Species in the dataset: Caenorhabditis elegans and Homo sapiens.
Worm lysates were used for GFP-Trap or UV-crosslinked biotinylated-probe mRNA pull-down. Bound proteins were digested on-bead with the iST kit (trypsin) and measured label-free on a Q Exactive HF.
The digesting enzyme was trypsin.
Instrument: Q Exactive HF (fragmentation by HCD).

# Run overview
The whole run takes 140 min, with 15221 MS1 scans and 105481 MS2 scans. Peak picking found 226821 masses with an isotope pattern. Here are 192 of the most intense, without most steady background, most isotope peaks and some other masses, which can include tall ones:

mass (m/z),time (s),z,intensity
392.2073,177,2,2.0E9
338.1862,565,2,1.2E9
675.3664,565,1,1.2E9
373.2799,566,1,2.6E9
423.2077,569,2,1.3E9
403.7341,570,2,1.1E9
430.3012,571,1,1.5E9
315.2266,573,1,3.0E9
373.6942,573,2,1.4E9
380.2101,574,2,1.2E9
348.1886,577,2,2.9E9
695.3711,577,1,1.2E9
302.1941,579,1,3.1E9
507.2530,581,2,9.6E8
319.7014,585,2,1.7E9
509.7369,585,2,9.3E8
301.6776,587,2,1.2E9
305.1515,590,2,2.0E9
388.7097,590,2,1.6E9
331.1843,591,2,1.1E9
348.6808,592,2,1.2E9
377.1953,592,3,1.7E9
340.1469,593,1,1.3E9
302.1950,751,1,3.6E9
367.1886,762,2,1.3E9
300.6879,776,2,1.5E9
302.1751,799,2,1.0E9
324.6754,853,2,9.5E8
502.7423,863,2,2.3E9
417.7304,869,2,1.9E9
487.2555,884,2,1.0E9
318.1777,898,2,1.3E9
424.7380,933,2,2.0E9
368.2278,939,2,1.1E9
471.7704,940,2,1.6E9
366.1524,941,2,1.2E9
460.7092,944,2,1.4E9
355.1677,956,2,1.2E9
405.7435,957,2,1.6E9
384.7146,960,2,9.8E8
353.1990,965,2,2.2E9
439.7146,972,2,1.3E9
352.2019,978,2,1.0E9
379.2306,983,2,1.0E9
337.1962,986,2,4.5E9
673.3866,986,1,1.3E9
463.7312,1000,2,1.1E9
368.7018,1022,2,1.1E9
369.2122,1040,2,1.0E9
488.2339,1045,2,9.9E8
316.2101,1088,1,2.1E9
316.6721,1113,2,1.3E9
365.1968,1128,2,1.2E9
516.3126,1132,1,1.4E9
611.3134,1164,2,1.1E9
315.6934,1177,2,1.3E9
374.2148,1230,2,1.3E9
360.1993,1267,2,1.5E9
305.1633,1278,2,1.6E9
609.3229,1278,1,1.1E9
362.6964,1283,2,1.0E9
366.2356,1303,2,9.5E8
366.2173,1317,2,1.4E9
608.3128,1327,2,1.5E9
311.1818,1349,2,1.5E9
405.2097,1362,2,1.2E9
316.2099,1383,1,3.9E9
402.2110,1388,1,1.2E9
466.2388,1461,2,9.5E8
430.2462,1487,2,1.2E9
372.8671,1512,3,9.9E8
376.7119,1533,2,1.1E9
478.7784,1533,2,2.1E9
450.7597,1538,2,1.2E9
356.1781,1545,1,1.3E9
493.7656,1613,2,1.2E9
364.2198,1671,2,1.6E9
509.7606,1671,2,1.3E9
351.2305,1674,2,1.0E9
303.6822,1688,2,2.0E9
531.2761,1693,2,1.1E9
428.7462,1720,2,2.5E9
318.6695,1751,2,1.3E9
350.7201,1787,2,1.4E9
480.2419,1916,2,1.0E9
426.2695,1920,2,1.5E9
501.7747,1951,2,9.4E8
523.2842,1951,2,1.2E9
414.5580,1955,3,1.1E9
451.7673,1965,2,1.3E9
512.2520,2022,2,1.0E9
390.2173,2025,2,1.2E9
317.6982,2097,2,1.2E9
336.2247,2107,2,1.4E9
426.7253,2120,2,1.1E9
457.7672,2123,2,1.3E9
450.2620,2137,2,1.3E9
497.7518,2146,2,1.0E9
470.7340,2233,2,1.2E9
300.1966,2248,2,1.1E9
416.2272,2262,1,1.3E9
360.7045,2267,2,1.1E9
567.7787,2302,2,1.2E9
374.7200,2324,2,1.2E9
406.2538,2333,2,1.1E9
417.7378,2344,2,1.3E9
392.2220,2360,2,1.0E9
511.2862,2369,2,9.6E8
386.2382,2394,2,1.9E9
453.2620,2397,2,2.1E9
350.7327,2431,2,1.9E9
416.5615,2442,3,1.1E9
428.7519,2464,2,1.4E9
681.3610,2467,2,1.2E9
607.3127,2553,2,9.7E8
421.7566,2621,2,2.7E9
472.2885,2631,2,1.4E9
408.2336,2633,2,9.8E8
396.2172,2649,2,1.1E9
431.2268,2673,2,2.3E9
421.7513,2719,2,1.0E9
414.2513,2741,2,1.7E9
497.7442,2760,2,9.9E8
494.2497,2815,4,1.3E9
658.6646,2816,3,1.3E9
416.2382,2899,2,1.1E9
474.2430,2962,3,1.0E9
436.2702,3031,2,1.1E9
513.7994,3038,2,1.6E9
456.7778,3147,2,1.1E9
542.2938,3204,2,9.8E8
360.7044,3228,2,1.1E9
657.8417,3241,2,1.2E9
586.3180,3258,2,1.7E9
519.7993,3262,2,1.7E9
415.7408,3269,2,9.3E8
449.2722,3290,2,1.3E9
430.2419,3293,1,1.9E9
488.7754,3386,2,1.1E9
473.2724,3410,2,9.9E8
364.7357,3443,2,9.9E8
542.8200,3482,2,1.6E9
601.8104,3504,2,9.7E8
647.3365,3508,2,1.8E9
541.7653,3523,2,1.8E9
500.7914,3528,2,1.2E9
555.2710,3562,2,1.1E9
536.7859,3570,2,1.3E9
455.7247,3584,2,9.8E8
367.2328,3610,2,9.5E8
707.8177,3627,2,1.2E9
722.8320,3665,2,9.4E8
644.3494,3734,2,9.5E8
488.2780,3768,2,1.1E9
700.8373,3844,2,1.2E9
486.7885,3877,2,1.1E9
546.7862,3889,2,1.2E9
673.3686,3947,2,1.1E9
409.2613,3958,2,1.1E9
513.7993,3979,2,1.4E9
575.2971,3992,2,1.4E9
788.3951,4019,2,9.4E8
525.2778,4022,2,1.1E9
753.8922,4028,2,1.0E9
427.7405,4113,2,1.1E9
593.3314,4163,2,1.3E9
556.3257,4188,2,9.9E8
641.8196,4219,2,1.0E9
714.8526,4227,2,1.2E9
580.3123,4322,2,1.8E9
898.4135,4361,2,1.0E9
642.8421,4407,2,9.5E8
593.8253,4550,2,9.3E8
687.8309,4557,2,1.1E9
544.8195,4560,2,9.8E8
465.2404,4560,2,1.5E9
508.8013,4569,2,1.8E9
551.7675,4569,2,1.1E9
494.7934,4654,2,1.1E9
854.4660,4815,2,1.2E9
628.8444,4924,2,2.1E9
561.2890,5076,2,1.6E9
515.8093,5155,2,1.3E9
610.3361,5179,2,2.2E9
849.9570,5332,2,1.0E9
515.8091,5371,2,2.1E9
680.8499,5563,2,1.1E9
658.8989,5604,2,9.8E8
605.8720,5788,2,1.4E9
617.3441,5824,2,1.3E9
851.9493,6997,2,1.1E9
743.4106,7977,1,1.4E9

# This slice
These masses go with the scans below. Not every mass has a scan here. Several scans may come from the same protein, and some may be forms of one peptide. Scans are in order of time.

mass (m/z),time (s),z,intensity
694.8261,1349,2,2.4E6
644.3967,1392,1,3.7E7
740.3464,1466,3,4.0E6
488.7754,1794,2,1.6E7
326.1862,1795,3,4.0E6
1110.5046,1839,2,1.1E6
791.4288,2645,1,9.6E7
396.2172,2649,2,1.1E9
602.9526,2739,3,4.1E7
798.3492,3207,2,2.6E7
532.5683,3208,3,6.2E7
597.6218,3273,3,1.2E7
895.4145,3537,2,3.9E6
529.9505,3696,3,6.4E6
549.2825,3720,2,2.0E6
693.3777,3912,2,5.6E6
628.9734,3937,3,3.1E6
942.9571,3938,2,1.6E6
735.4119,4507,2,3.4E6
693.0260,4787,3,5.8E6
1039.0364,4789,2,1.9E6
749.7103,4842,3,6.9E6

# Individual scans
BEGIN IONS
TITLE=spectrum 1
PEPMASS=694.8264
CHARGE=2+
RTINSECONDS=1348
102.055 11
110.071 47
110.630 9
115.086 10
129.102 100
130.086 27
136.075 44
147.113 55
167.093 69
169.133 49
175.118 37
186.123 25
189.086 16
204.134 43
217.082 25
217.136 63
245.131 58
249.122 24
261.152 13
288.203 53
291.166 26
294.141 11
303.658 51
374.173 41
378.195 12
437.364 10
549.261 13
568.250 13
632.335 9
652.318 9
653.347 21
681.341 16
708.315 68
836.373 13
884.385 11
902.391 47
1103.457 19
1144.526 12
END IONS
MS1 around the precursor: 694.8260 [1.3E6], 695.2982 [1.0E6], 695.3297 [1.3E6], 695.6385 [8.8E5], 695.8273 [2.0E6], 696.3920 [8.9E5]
Peptide matches:
  LMELH[+57.0215]GEGSSSGK [75%]
Source protein: Small ribosomal subunit protein eS1 (RPS3A, P61247, Homo sapiens), if the peptide is right
Annotated peaks: immonium E = 102.055, immonium H = 110.071, y1-18 = 129.102, y1-17 = 130.086, y1 = 147.113, y2-18 = 186.123, y2 = 204.134, a2 = 217.136, b2 = 245.131, y3 = 291.166, b3 = 374.173, y4 = 378.195, int. MELH[+57.0215] = 568.250, a5 = 653.347, b5 = 681.341, y8 = 708.315, y9-18 = 884.385, y9 = 902.391, y11 = 1144.526

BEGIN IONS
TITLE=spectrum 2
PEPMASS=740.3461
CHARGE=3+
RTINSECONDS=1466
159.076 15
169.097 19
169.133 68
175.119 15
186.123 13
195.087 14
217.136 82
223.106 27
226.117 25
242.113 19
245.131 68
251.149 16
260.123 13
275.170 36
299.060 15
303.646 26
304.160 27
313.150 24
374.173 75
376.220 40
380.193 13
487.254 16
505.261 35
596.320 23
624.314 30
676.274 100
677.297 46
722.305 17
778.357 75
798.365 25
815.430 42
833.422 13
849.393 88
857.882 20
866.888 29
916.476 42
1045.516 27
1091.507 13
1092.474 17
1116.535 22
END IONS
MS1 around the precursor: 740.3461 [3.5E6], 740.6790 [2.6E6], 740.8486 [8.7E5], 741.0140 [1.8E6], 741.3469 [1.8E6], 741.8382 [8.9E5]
Peptide matches:
  LMELHGEGSSSGK[+57.0215]ATGDETGAK [35%]
Source protein: Small ribosomal subunit protein eS1 (RPS3A, P61247, Homo sapiens), if the peptide is right
Annotated peaks: int. TG = 159.076, int. HG = 195.087, a2 = 217.136, b2 = 245.131, int. LH = 251.149, y3 = 275.170, b3 = 374.173, y4 = 376.220, int. ELH = 380.193, b4 = 487.254, y5 = 505.261, a5 = 596.320, b5 = 624.314, y8 = 778.357, y17^2 = 798.365, y9 = 849.393, b17^2 = 857.882, y18^2 = 866.888

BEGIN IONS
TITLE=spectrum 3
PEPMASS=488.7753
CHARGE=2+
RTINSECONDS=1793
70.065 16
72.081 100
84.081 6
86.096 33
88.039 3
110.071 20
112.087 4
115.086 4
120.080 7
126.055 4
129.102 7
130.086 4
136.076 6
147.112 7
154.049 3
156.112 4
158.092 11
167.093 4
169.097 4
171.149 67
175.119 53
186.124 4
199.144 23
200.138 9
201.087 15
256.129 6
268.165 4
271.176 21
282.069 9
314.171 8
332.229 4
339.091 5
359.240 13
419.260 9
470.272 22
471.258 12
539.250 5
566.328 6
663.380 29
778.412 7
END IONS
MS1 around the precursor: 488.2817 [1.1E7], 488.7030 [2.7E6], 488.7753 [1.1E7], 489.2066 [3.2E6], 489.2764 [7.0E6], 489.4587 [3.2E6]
Peptide matches:
  VVDPFSK[+57.0215]K [90%]
Source protein: Small ribosomal subunit protein eS1 (RPS3A, P61247, Homo sapiens)
Annotated peaks: immonium P = 70.065, immonium V = 72.081, immonium K-17 = 84.081, immonium D = 88.039, immonium F = 120.080, y1-18 = 129.102, y1-17 = 130.086, y1 = 147.112, a2 = 171.149, b2 = 199.144, b3 = 314.171, y2 = 332.229, y3 = 419.260, y4 = 566.328, y5 = 663.380, y6 = 778.412

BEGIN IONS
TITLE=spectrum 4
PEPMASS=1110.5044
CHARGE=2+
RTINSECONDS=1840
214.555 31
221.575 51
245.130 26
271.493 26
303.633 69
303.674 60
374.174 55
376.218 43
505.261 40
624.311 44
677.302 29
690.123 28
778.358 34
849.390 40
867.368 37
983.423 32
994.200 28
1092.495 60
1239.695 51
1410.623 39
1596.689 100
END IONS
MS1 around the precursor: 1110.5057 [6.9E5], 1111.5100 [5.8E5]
Peptide matches:
  LMELHGEGSSSGK[+58.0055]ATGDETGAK [35%]
Source protein: Small ribosomal subunit protein eS1 (RPS3A, P61247, Homo sapiens), if the peptide is right
Annotated peaks: b2 = 245.130, b3 = 374.174, y4 = 376.218, y5 = 505.261, b5 = 624.311, y7 = 677.302, y8 = 778.358, y9 = 849.390, y18^2 = 867.368, y11 = 1092.495, y15 = 1410.623, y17 = 1596.689

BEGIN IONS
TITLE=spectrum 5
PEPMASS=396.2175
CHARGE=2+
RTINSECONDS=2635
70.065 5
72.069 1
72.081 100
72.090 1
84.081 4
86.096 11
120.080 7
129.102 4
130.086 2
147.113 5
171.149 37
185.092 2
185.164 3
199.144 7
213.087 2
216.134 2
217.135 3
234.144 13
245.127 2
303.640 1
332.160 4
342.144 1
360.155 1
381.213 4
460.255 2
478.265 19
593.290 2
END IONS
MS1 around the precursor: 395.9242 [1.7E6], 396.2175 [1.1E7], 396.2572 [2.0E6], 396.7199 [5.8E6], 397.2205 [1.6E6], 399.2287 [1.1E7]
Against scan 3, this peptide measures about 185.12 Da lighter. The peaks in common include scan 3's b2 and y1. Moved by the same mass: scan 3's y3 to 234.144 (y2 here), y4 to 381.213 (y3 here), y5 to 478.265 (y4 here), y6 to 593.290 (y5 here).
Peptide matches:
  VVDPFSK [99%]
Source protein: Small ribosomal subunit protein eS1 (RPS3A, P61247, Homo sapiens)
Annotated peaks: immonium P = 70.065, immonium V = 72.081, immonium K-17 = 84.081, immonium F = 120.080, y1-18 = 129.102, y1-17 = 130.086, y1 = 147.113, a2 = 171.149, int. DP-28 = 185.092, b2 = 199.144, int. DP = 213.087, y2-18 = 216.134, int. PF-28 = 217.135, y2 = 234.144, int. PF = 245.127, int. PFS = 332.160, int. DPF = 360.155, y3 = 381.213, y4-18 = 460.255, y4 = 478.265, y5 = 593.290

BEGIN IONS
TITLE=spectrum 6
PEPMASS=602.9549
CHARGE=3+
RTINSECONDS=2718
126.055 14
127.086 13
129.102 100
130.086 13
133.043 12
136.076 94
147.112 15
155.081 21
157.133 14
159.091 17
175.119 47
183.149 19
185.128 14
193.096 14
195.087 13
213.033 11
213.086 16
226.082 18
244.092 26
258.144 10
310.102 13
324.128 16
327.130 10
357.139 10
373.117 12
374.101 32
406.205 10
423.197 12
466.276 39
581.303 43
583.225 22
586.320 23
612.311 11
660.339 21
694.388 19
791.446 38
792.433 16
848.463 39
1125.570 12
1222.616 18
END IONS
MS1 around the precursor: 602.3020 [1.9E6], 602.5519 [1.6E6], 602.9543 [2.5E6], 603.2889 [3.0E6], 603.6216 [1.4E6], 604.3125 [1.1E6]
Peptide matches:
  QDM[+15.9949]PPPGGYGPIDYKR [99%]
Source protein: NADH dehydrogenase [ubiquinone] 1 alpha subcomplex subunit 13 (NDUFA13, Q9P0J0, Homo sapiens)
Annotated peaks: int. PG-28 = 127.086, immonium Y = 136.076, int. PG = 155.081, y1 = 175.119, b2-18 = 226.082, b2 = 244.092, b3-64 = 327.130, b3-18 = 373.117, b3-17 = 374.101, int. PPPGG = 406.205, y3 = 466.276, y4 = 581.303, y12^2 = 660.339, y5 = 694.388, y6 = 791.446, y7 = 848.463, y10 = 1125.570, y11 = 1222.616

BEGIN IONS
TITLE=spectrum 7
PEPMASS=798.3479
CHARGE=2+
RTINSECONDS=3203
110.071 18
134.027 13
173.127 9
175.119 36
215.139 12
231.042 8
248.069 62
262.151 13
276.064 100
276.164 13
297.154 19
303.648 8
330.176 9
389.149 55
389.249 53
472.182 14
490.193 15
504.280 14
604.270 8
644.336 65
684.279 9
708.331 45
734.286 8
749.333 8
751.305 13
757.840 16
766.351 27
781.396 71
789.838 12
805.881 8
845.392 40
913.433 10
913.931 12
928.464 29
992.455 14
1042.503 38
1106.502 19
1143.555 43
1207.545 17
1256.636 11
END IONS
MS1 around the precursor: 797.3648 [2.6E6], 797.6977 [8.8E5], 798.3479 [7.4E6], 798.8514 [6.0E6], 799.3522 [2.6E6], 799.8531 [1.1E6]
Peptide matches:
  N[+0.9840]C[+57.0215]LTNFHGM[+15.9949]DLTR [99%]
Source protein: Small ribosomal subunit protein eS1 (RPS3A, P61247, Homo sapiens)
Annotated peaks: immonium H = 110.071, y1 = 175.119, int. LT = 215.139, a2 = 248.069, b2 = 276.064, y2 = 276.164, b3 = 389.149, y3 = 389.249, b4-18 = 472.182, b4 = 490.193, y4 = 504.280, y10^2 = 604.270, y6-64 = 644.336, y6 = 708.331, b6-17 = 734.286, b6 = 751.305, precursor-64^2 = 766.351, y7-64 = 781.396, precursor-17^2 = 789.838, y7 = 845.392, y8-64 = 928.464, y8 = 992.455, y9-64 = 1042.503, y9 = 1106.502, y10-64 = 1143.555, y10 = 1207.545, y11-64 = 1256.636

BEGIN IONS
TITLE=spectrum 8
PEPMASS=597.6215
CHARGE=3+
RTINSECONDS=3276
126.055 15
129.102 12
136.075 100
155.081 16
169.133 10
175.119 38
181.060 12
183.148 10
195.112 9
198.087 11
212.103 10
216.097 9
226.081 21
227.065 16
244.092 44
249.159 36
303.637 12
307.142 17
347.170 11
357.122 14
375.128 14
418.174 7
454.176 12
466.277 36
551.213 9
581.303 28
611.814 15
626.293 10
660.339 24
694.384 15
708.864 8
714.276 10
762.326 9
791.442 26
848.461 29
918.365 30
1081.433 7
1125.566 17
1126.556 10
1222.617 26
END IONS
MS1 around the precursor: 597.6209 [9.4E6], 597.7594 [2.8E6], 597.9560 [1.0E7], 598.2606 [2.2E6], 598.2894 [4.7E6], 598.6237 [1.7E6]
Compared with scan 6, the neutral mass is about 16.00 Da lighter. The peaks in common include scan 6's y3, y4, y5, y6, y7, y10, y11 and y12^2.
Peptide matches:
  QDMPPPGGYGPIDYKR [99%]
Source protein: NADH dehydrogenase [ubiquinone] 1 alpha subcomplex subunit 13 (NDUFA13, Q9P0J0, Homo sapiens)
Annotated peaks: immonium Y = 136.075, int. PG = 155.081, y1 = 175.119, int. PP = 195.112, int. PGG = 212.103, a2 = 216.097, b2-18 = 226.081, b2-17 = 227.065, b2 = 244.092, b3-18 = 357.122, b4-18 = 454.176, y3 = 466.277, y4 = 581.303, y11^2 = 611.814, y12^2 = 660.339, y5 = 694.384, y13^2 = 708.864, b8-18 = 762.326, y6 = 791.442, y7 = 848.461, y10 = 1125.566, y11 = 1222.617

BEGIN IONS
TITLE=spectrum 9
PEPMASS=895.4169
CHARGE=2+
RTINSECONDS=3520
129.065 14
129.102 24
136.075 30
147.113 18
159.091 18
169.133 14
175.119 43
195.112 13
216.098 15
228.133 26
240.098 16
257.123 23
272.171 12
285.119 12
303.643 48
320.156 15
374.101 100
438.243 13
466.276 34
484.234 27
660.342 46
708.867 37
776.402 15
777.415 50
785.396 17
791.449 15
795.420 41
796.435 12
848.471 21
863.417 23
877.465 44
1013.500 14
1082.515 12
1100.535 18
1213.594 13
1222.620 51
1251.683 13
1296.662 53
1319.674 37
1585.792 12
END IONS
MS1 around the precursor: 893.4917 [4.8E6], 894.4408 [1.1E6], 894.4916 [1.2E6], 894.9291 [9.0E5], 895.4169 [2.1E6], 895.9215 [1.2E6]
Relative to scan 6, this peptide measures about 17.02 Da lighter. The peaks in common include that scan's y1, y3, y11 and y12^2.
Peptide matches:
  [-17.0265]-QDM[+15.9949]PPPGGYGPIDYKR [90%]
Source protein: NADH dehydrogenase [ubiquinone] 1 alpha subcomplex subunit 13 (NDUFA13, Q9P0J0, Homo sapiens)
Annotated peaks: immonium Y = 136.075, y1 = 175.119, b3 = 374.101, y3 = 466.276, y12^2 = 660.342, y13^2 = 708.867, precursor-64^2 = 863.417, y11 = 1222.620, y12 = 1319.674

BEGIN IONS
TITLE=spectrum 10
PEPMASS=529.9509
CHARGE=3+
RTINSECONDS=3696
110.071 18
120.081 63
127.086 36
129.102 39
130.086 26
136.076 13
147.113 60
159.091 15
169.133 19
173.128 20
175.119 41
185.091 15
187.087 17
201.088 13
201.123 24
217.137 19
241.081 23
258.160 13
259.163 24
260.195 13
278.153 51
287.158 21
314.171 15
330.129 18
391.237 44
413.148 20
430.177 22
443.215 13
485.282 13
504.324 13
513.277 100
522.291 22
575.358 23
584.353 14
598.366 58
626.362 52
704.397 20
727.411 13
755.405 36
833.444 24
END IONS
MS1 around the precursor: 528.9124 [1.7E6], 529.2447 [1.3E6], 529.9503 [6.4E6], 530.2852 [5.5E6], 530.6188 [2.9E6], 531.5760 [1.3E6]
Peptide matches:
  LRENLEEEAIIMK [99%]
Source protein: NADH dehydrogenase [ubiquinone] 1 alpha subcomplex subunit 13 (NDUFA13, Q9P0J0, Homo sapiens)
Annotated peaks: b2-17^2 = 127.086, y1-18 = 129.102, y1-17 = 130.086, y1 = 147.113, int. EA = 201.088, y2 = 278.153, int. EAI = 314.171, int. EEA = 330.129, y3 = 391.237, int. EEAI = 443.215, a4 = 485.282, y4 = 504.324, b4 = 513.277, y5 = 575.358, a5 = 598.366, b5 = 626.362, y6 = 704.397, a6 = 727.411, b6 = 755.405, y7 = 833.444

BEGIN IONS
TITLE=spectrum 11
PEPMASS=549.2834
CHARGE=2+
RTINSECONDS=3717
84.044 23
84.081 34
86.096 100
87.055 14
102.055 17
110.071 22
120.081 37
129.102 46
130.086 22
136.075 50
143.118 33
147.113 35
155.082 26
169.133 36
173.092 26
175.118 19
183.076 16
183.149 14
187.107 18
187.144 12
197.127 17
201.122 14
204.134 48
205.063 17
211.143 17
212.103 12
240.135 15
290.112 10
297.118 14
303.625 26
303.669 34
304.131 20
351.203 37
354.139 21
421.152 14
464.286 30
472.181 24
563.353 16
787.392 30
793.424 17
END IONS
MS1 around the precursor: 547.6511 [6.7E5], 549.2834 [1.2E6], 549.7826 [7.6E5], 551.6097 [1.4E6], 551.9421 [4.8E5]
Peptide matches:
  EANGYVLFGK [99%]
Source protein: RNA-binding region-containing protein 3 (RNPC3, Q96LT9, Homo sapiens)
Annotated peaks: immonium E-18 = 84.044, immonium K-17 = 84.081, immonium L/I = 86.096, immonium N = 87.055, a1 = 102.055, immonium F = 120.081, y1-18 = 129.102, y1-17 = 130.086, immonium Y = 136.075, y1 = 147.113, a2 = 173.092, b2-18 = 183.076, y2-17 = 187.107, y2 = 204.134, b3-18 = 297.118, y3 = 351.203, b4-18 = 354.139, y4 = 464.286, y5 = 563.353

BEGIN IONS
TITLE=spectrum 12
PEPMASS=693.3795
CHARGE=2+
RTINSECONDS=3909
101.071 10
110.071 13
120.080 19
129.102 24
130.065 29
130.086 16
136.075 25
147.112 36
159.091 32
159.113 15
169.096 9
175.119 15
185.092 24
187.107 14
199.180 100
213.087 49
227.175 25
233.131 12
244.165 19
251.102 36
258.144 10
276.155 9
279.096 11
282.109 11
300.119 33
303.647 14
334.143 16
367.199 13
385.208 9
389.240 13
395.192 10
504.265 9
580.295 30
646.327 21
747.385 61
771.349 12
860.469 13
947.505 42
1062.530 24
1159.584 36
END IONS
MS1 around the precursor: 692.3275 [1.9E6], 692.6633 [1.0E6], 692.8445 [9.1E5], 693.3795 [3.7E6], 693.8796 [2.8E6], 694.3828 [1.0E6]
Peptide matches:
  LIPDSIGK[+58.0055]DIEK [75%]
Source protein: Small ribosomal subunit protein eS1 (RPS3A, P61247, Homo sapiens) (or a close relative), if the peptide is right
Annotated peaks: y1-18 = 129.102, y1-17 = 130.086, y1 = 147.112, int. PD-28 = 185.092, a2 = 199.180, int. PD = 213.087, b2 = 227.175, y2-18 = 258.144, y2 = 276.155, int. PDS-18 = 282.109, int. PDS = 300.119, y3 = 389.240, y4 = 504.265, y10^2 = 580.295, y6 = 747.385, y7 = 860.469, y8 = 947.505, y9 = 1062.530, y10 = 1159.584

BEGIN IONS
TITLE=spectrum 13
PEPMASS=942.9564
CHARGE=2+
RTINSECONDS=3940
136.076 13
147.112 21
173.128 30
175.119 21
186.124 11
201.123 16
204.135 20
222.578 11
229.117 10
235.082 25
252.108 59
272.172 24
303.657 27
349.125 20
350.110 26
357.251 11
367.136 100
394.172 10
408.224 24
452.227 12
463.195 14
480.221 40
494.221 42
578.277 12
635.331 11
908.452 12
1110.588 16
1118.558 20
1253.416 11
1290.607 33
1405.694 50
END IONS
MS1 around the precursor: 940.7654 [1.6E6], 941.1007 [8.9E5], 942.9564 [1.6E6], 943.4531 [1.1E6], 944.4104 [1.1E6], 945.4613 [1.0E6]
Peptide matches:
  NHDLPATEVDASNIGFGK [90%]
Source protein: RNA-binding region-containing protein 3 (RNPC3, Q96LT9, Homo sapiens)
Annotated peaks: y1 = 147.112, y2-18 = 186.124, int. DL-28 = 201.123, y2 = 204.135, int. DL = 229.117, b2-17 = 235.082, b2 = 252.108, b3-18 = 349.125, b3-17 = 350.110, b3 = 367.136, y4 = 408.224, a4 = 452.227, b4-17 = 463.195, b4 = 480.221, y9 = 908.452, y11-18 = 1118.558, y14 = 1405.694

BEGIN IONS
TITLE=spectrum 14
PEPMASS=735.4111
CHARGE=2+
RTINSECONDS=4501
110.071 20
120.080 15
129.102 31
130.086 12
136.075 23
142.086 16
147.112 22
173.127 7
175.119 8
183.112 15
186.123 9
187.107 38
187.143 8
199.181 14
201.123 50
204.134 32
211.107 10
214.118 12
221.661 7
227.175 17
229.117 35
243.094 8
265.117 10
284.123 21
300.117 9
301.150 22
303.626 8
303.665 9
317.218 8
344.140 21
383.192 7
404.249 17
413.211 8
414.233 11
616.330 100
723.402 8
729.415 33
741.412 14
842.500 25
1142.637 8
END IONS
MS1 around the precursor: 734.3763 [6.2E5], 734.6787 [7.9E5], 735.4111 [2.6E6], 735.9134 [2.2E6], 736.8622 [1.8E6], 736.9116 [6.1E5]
Peptide matches:
  EVVNK[+58.0055]LIPDSIGK [75%]
Source protein: Small ribosomal subunit protein eS1 (RPS3A, P61247, Homo sapiens), if the peptide is right
Annotated peaks: y1-18 = 129.102, y1-17 = 130.086, y1 = 147.112, y2-18 = 186.123, y2-17 = 187.107, int. LI-28 = 199.181, a2 = 201.123, y2 = 204.134, b2-18 = 211.107, int. VN = 214.118, int. LI = 227.175, b2 = 229.117, int. PDS = 300.117, int. NK[+58.0055] = 301.150, y3 = 317.218, y4 = 404.249, int. NK[+58.0055]L = 414.233, y6 = 616.330, b6-18 = 723.402, y7 = 729.415, b6 = 741.412, y8 = 842.500, y10 = 1142.637

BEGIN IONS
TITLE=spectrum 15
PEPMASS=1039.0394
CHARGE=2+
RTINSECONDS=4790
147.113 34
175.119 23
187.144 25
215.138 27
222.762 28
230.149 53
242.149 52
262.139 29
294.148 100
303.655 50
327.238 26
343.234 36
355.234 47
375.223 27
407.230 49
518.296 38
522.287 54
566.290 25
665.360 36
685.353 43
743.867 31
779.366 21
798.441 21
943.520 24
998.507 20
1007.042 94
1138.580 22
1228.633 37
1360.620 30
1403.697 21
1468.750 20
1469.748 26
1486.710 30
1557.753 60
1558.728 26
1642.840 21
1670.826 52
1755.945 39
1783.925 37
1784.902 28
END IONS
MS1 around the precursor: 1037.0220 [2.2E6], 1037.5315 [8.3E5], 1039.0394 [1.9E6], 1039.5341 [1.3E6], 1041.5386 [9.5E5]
Peptide matches:
  TLQMLRENLEEEAIIM[+15.9949]K [90%]
Source protein: NADH dehydrogenase [ubiquinone] 1 alpha subcomplex subunit 13 (NDUFA13, Q9P0J0, Homo sapiens)
Annotated peaks: y1 = 147.113, a2 = 187.144, b2 = 215.138, y2-64 = 230.149, y2 = 294.148, y3-64 = 343.234, y3 = 407.230, b12^2 = 743.867, precursor-64^2 = 1007.042, b10 = 1228.633, b12 = 1486.710, b13 = 1557.753, a14 = 1642.840, b14 = 1670.826, b15 = 1783.925

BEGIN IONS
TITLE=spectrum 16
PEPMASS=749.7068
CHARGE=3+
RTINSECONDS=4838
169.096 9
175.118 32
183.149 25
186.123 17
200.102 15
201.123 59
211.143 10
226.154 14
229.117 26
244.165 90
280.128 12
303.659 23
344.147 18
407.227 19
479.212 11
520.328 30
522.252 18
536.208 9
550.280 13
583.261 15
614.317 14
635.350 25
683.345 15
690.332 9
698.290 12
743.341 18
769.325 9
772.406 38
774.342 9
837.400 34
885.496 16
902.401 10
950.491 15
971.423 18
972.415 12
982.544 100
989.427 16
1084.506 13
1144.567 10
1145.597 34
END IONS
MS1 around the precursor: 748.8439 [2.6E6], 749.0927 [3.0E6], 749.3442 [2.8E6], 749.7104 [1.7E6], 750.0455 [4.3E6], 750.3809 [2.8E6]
Peptide matches:
  DIEK[+57.0215]AC[+57.0215]QSIYPLHDVFVR [70%]
Source protein: Small ribosomal subunit protein eS1 (RPS3A, P61247, Homo sapiens), if the peptide is right
Annotated peaks: y1 = 175.118, int. PL-28 = 183.149, a2 = 201.123, int. PL = 211.143, b2 = 229.117, y4 = 520.328, b5 = 614.317, y5 = 635.350, y6 = 772.406, b6 = 774.342, y7 = 885.496, b7 = 902.401, b8-18 = 971.423, b8-17 = 972.415, y8 = 982.544, b8 = 989.427, b9-18 = 1084.506, y9 = 1145.597

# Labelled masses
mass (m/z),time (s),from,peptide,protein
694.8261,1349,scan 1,LMELH[+57.0215]GEGSSSGK (uncertain),"RPS3A, if the peptide is right"
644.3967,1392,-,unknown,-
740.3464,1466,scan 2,LMELHGEGSSSGK[+57.0215]ATGDETGAK (only a guess),"RPS3A, if the peptide is right"
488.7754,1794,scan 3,VVDPFSK[+57.0215]K,RPS3A
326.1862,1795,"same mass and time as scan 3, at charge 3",VVDPFSK[+57.0215]K,RPS3A
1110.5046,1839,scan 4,LMELHGEGSSSGK[+58.0055]ATGDETGAK (only a guess),"RPS3A, if the peptide is right"
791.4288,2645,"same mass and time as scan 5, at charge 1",VVDPFSK,RPS3A
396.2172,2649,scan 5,VVDPFSK,RPS3A
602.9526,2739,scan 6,QDM[+15.9949]PPPGGYGPIDYKR,NDUFA13
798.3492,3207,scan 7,N[+0.9840]C[+57.0215]LTNFHGM[+15.9949]DLTR,RPS3A
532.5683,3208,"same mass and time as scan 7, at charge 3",N[+0.9840]C[+57.0215]LTNFHGM[+15.9949]DLTR,RPS3A
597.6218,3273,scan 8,QDMPPPGGYGPIDYKR,NDUFA13
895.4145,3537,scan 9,[-17.0265]-QDM[+15.9949]PPPGGYGPIDYKR,NDUFA13
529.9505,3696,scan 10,LRENLEEEAIIMK,NDUFA13
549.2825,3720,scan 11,EANGYVLFGK,RNPC3
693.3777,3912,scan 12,LIPDSIGK[+58.0055]DIEK (uncertain),"RPS3A (or a close relative), if the peptide is right"
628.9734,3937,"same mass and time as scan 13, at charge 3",NHDLPATEVDASNIGFGK,RNPC3
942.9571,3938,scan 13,NHDLPATEVDASNIGFGK,RNPC3
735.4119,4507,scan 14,EVVNK[+58.0055]LIPDSIGK (uncertain),"RPS3A, if the peptide is right"
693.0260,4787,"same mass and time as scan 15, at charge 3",TLQMLRENLEEEAIIM[+15.9949]K,NDUFA13
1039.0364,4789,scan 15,TLQMLRENLEEEAIIM[+15.9949]K,NDUFA13
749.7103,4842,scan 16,DIEK[+57.0215]AC[+57.0215]QSIYPLHDVFVR (uncertain),"RPS3A, if the peptide is right"

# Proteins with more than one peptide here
- Scans 3, 5 and 7: 3 peptides of Small ribosomal subunit protein eS1 (RPS3A, P61247, Homo sapiens). These scans cover residues 21-28 and 95-107 of its 264 residues. Scans 1, 2, 4, 12, 14 and 16 may belong here too.
- Scans 6, 8, 9, 10 and 15: 3 peptides of NADH dehydrogenase [ubiquinone] 1 alpha subcomplex subunit 13 (NDUFA13, Q9P0J0, Homo sapiens). These scans cover residues 8-23 and 83-99 of its 144 residues.
- Scans 11 and 13: 2 peptides of RNA-binding region-containing protein 3 (RNPC3, Q96LT9, Homo sapiens). These scans cover residues 347-364 and 485-494 of its 517 residues.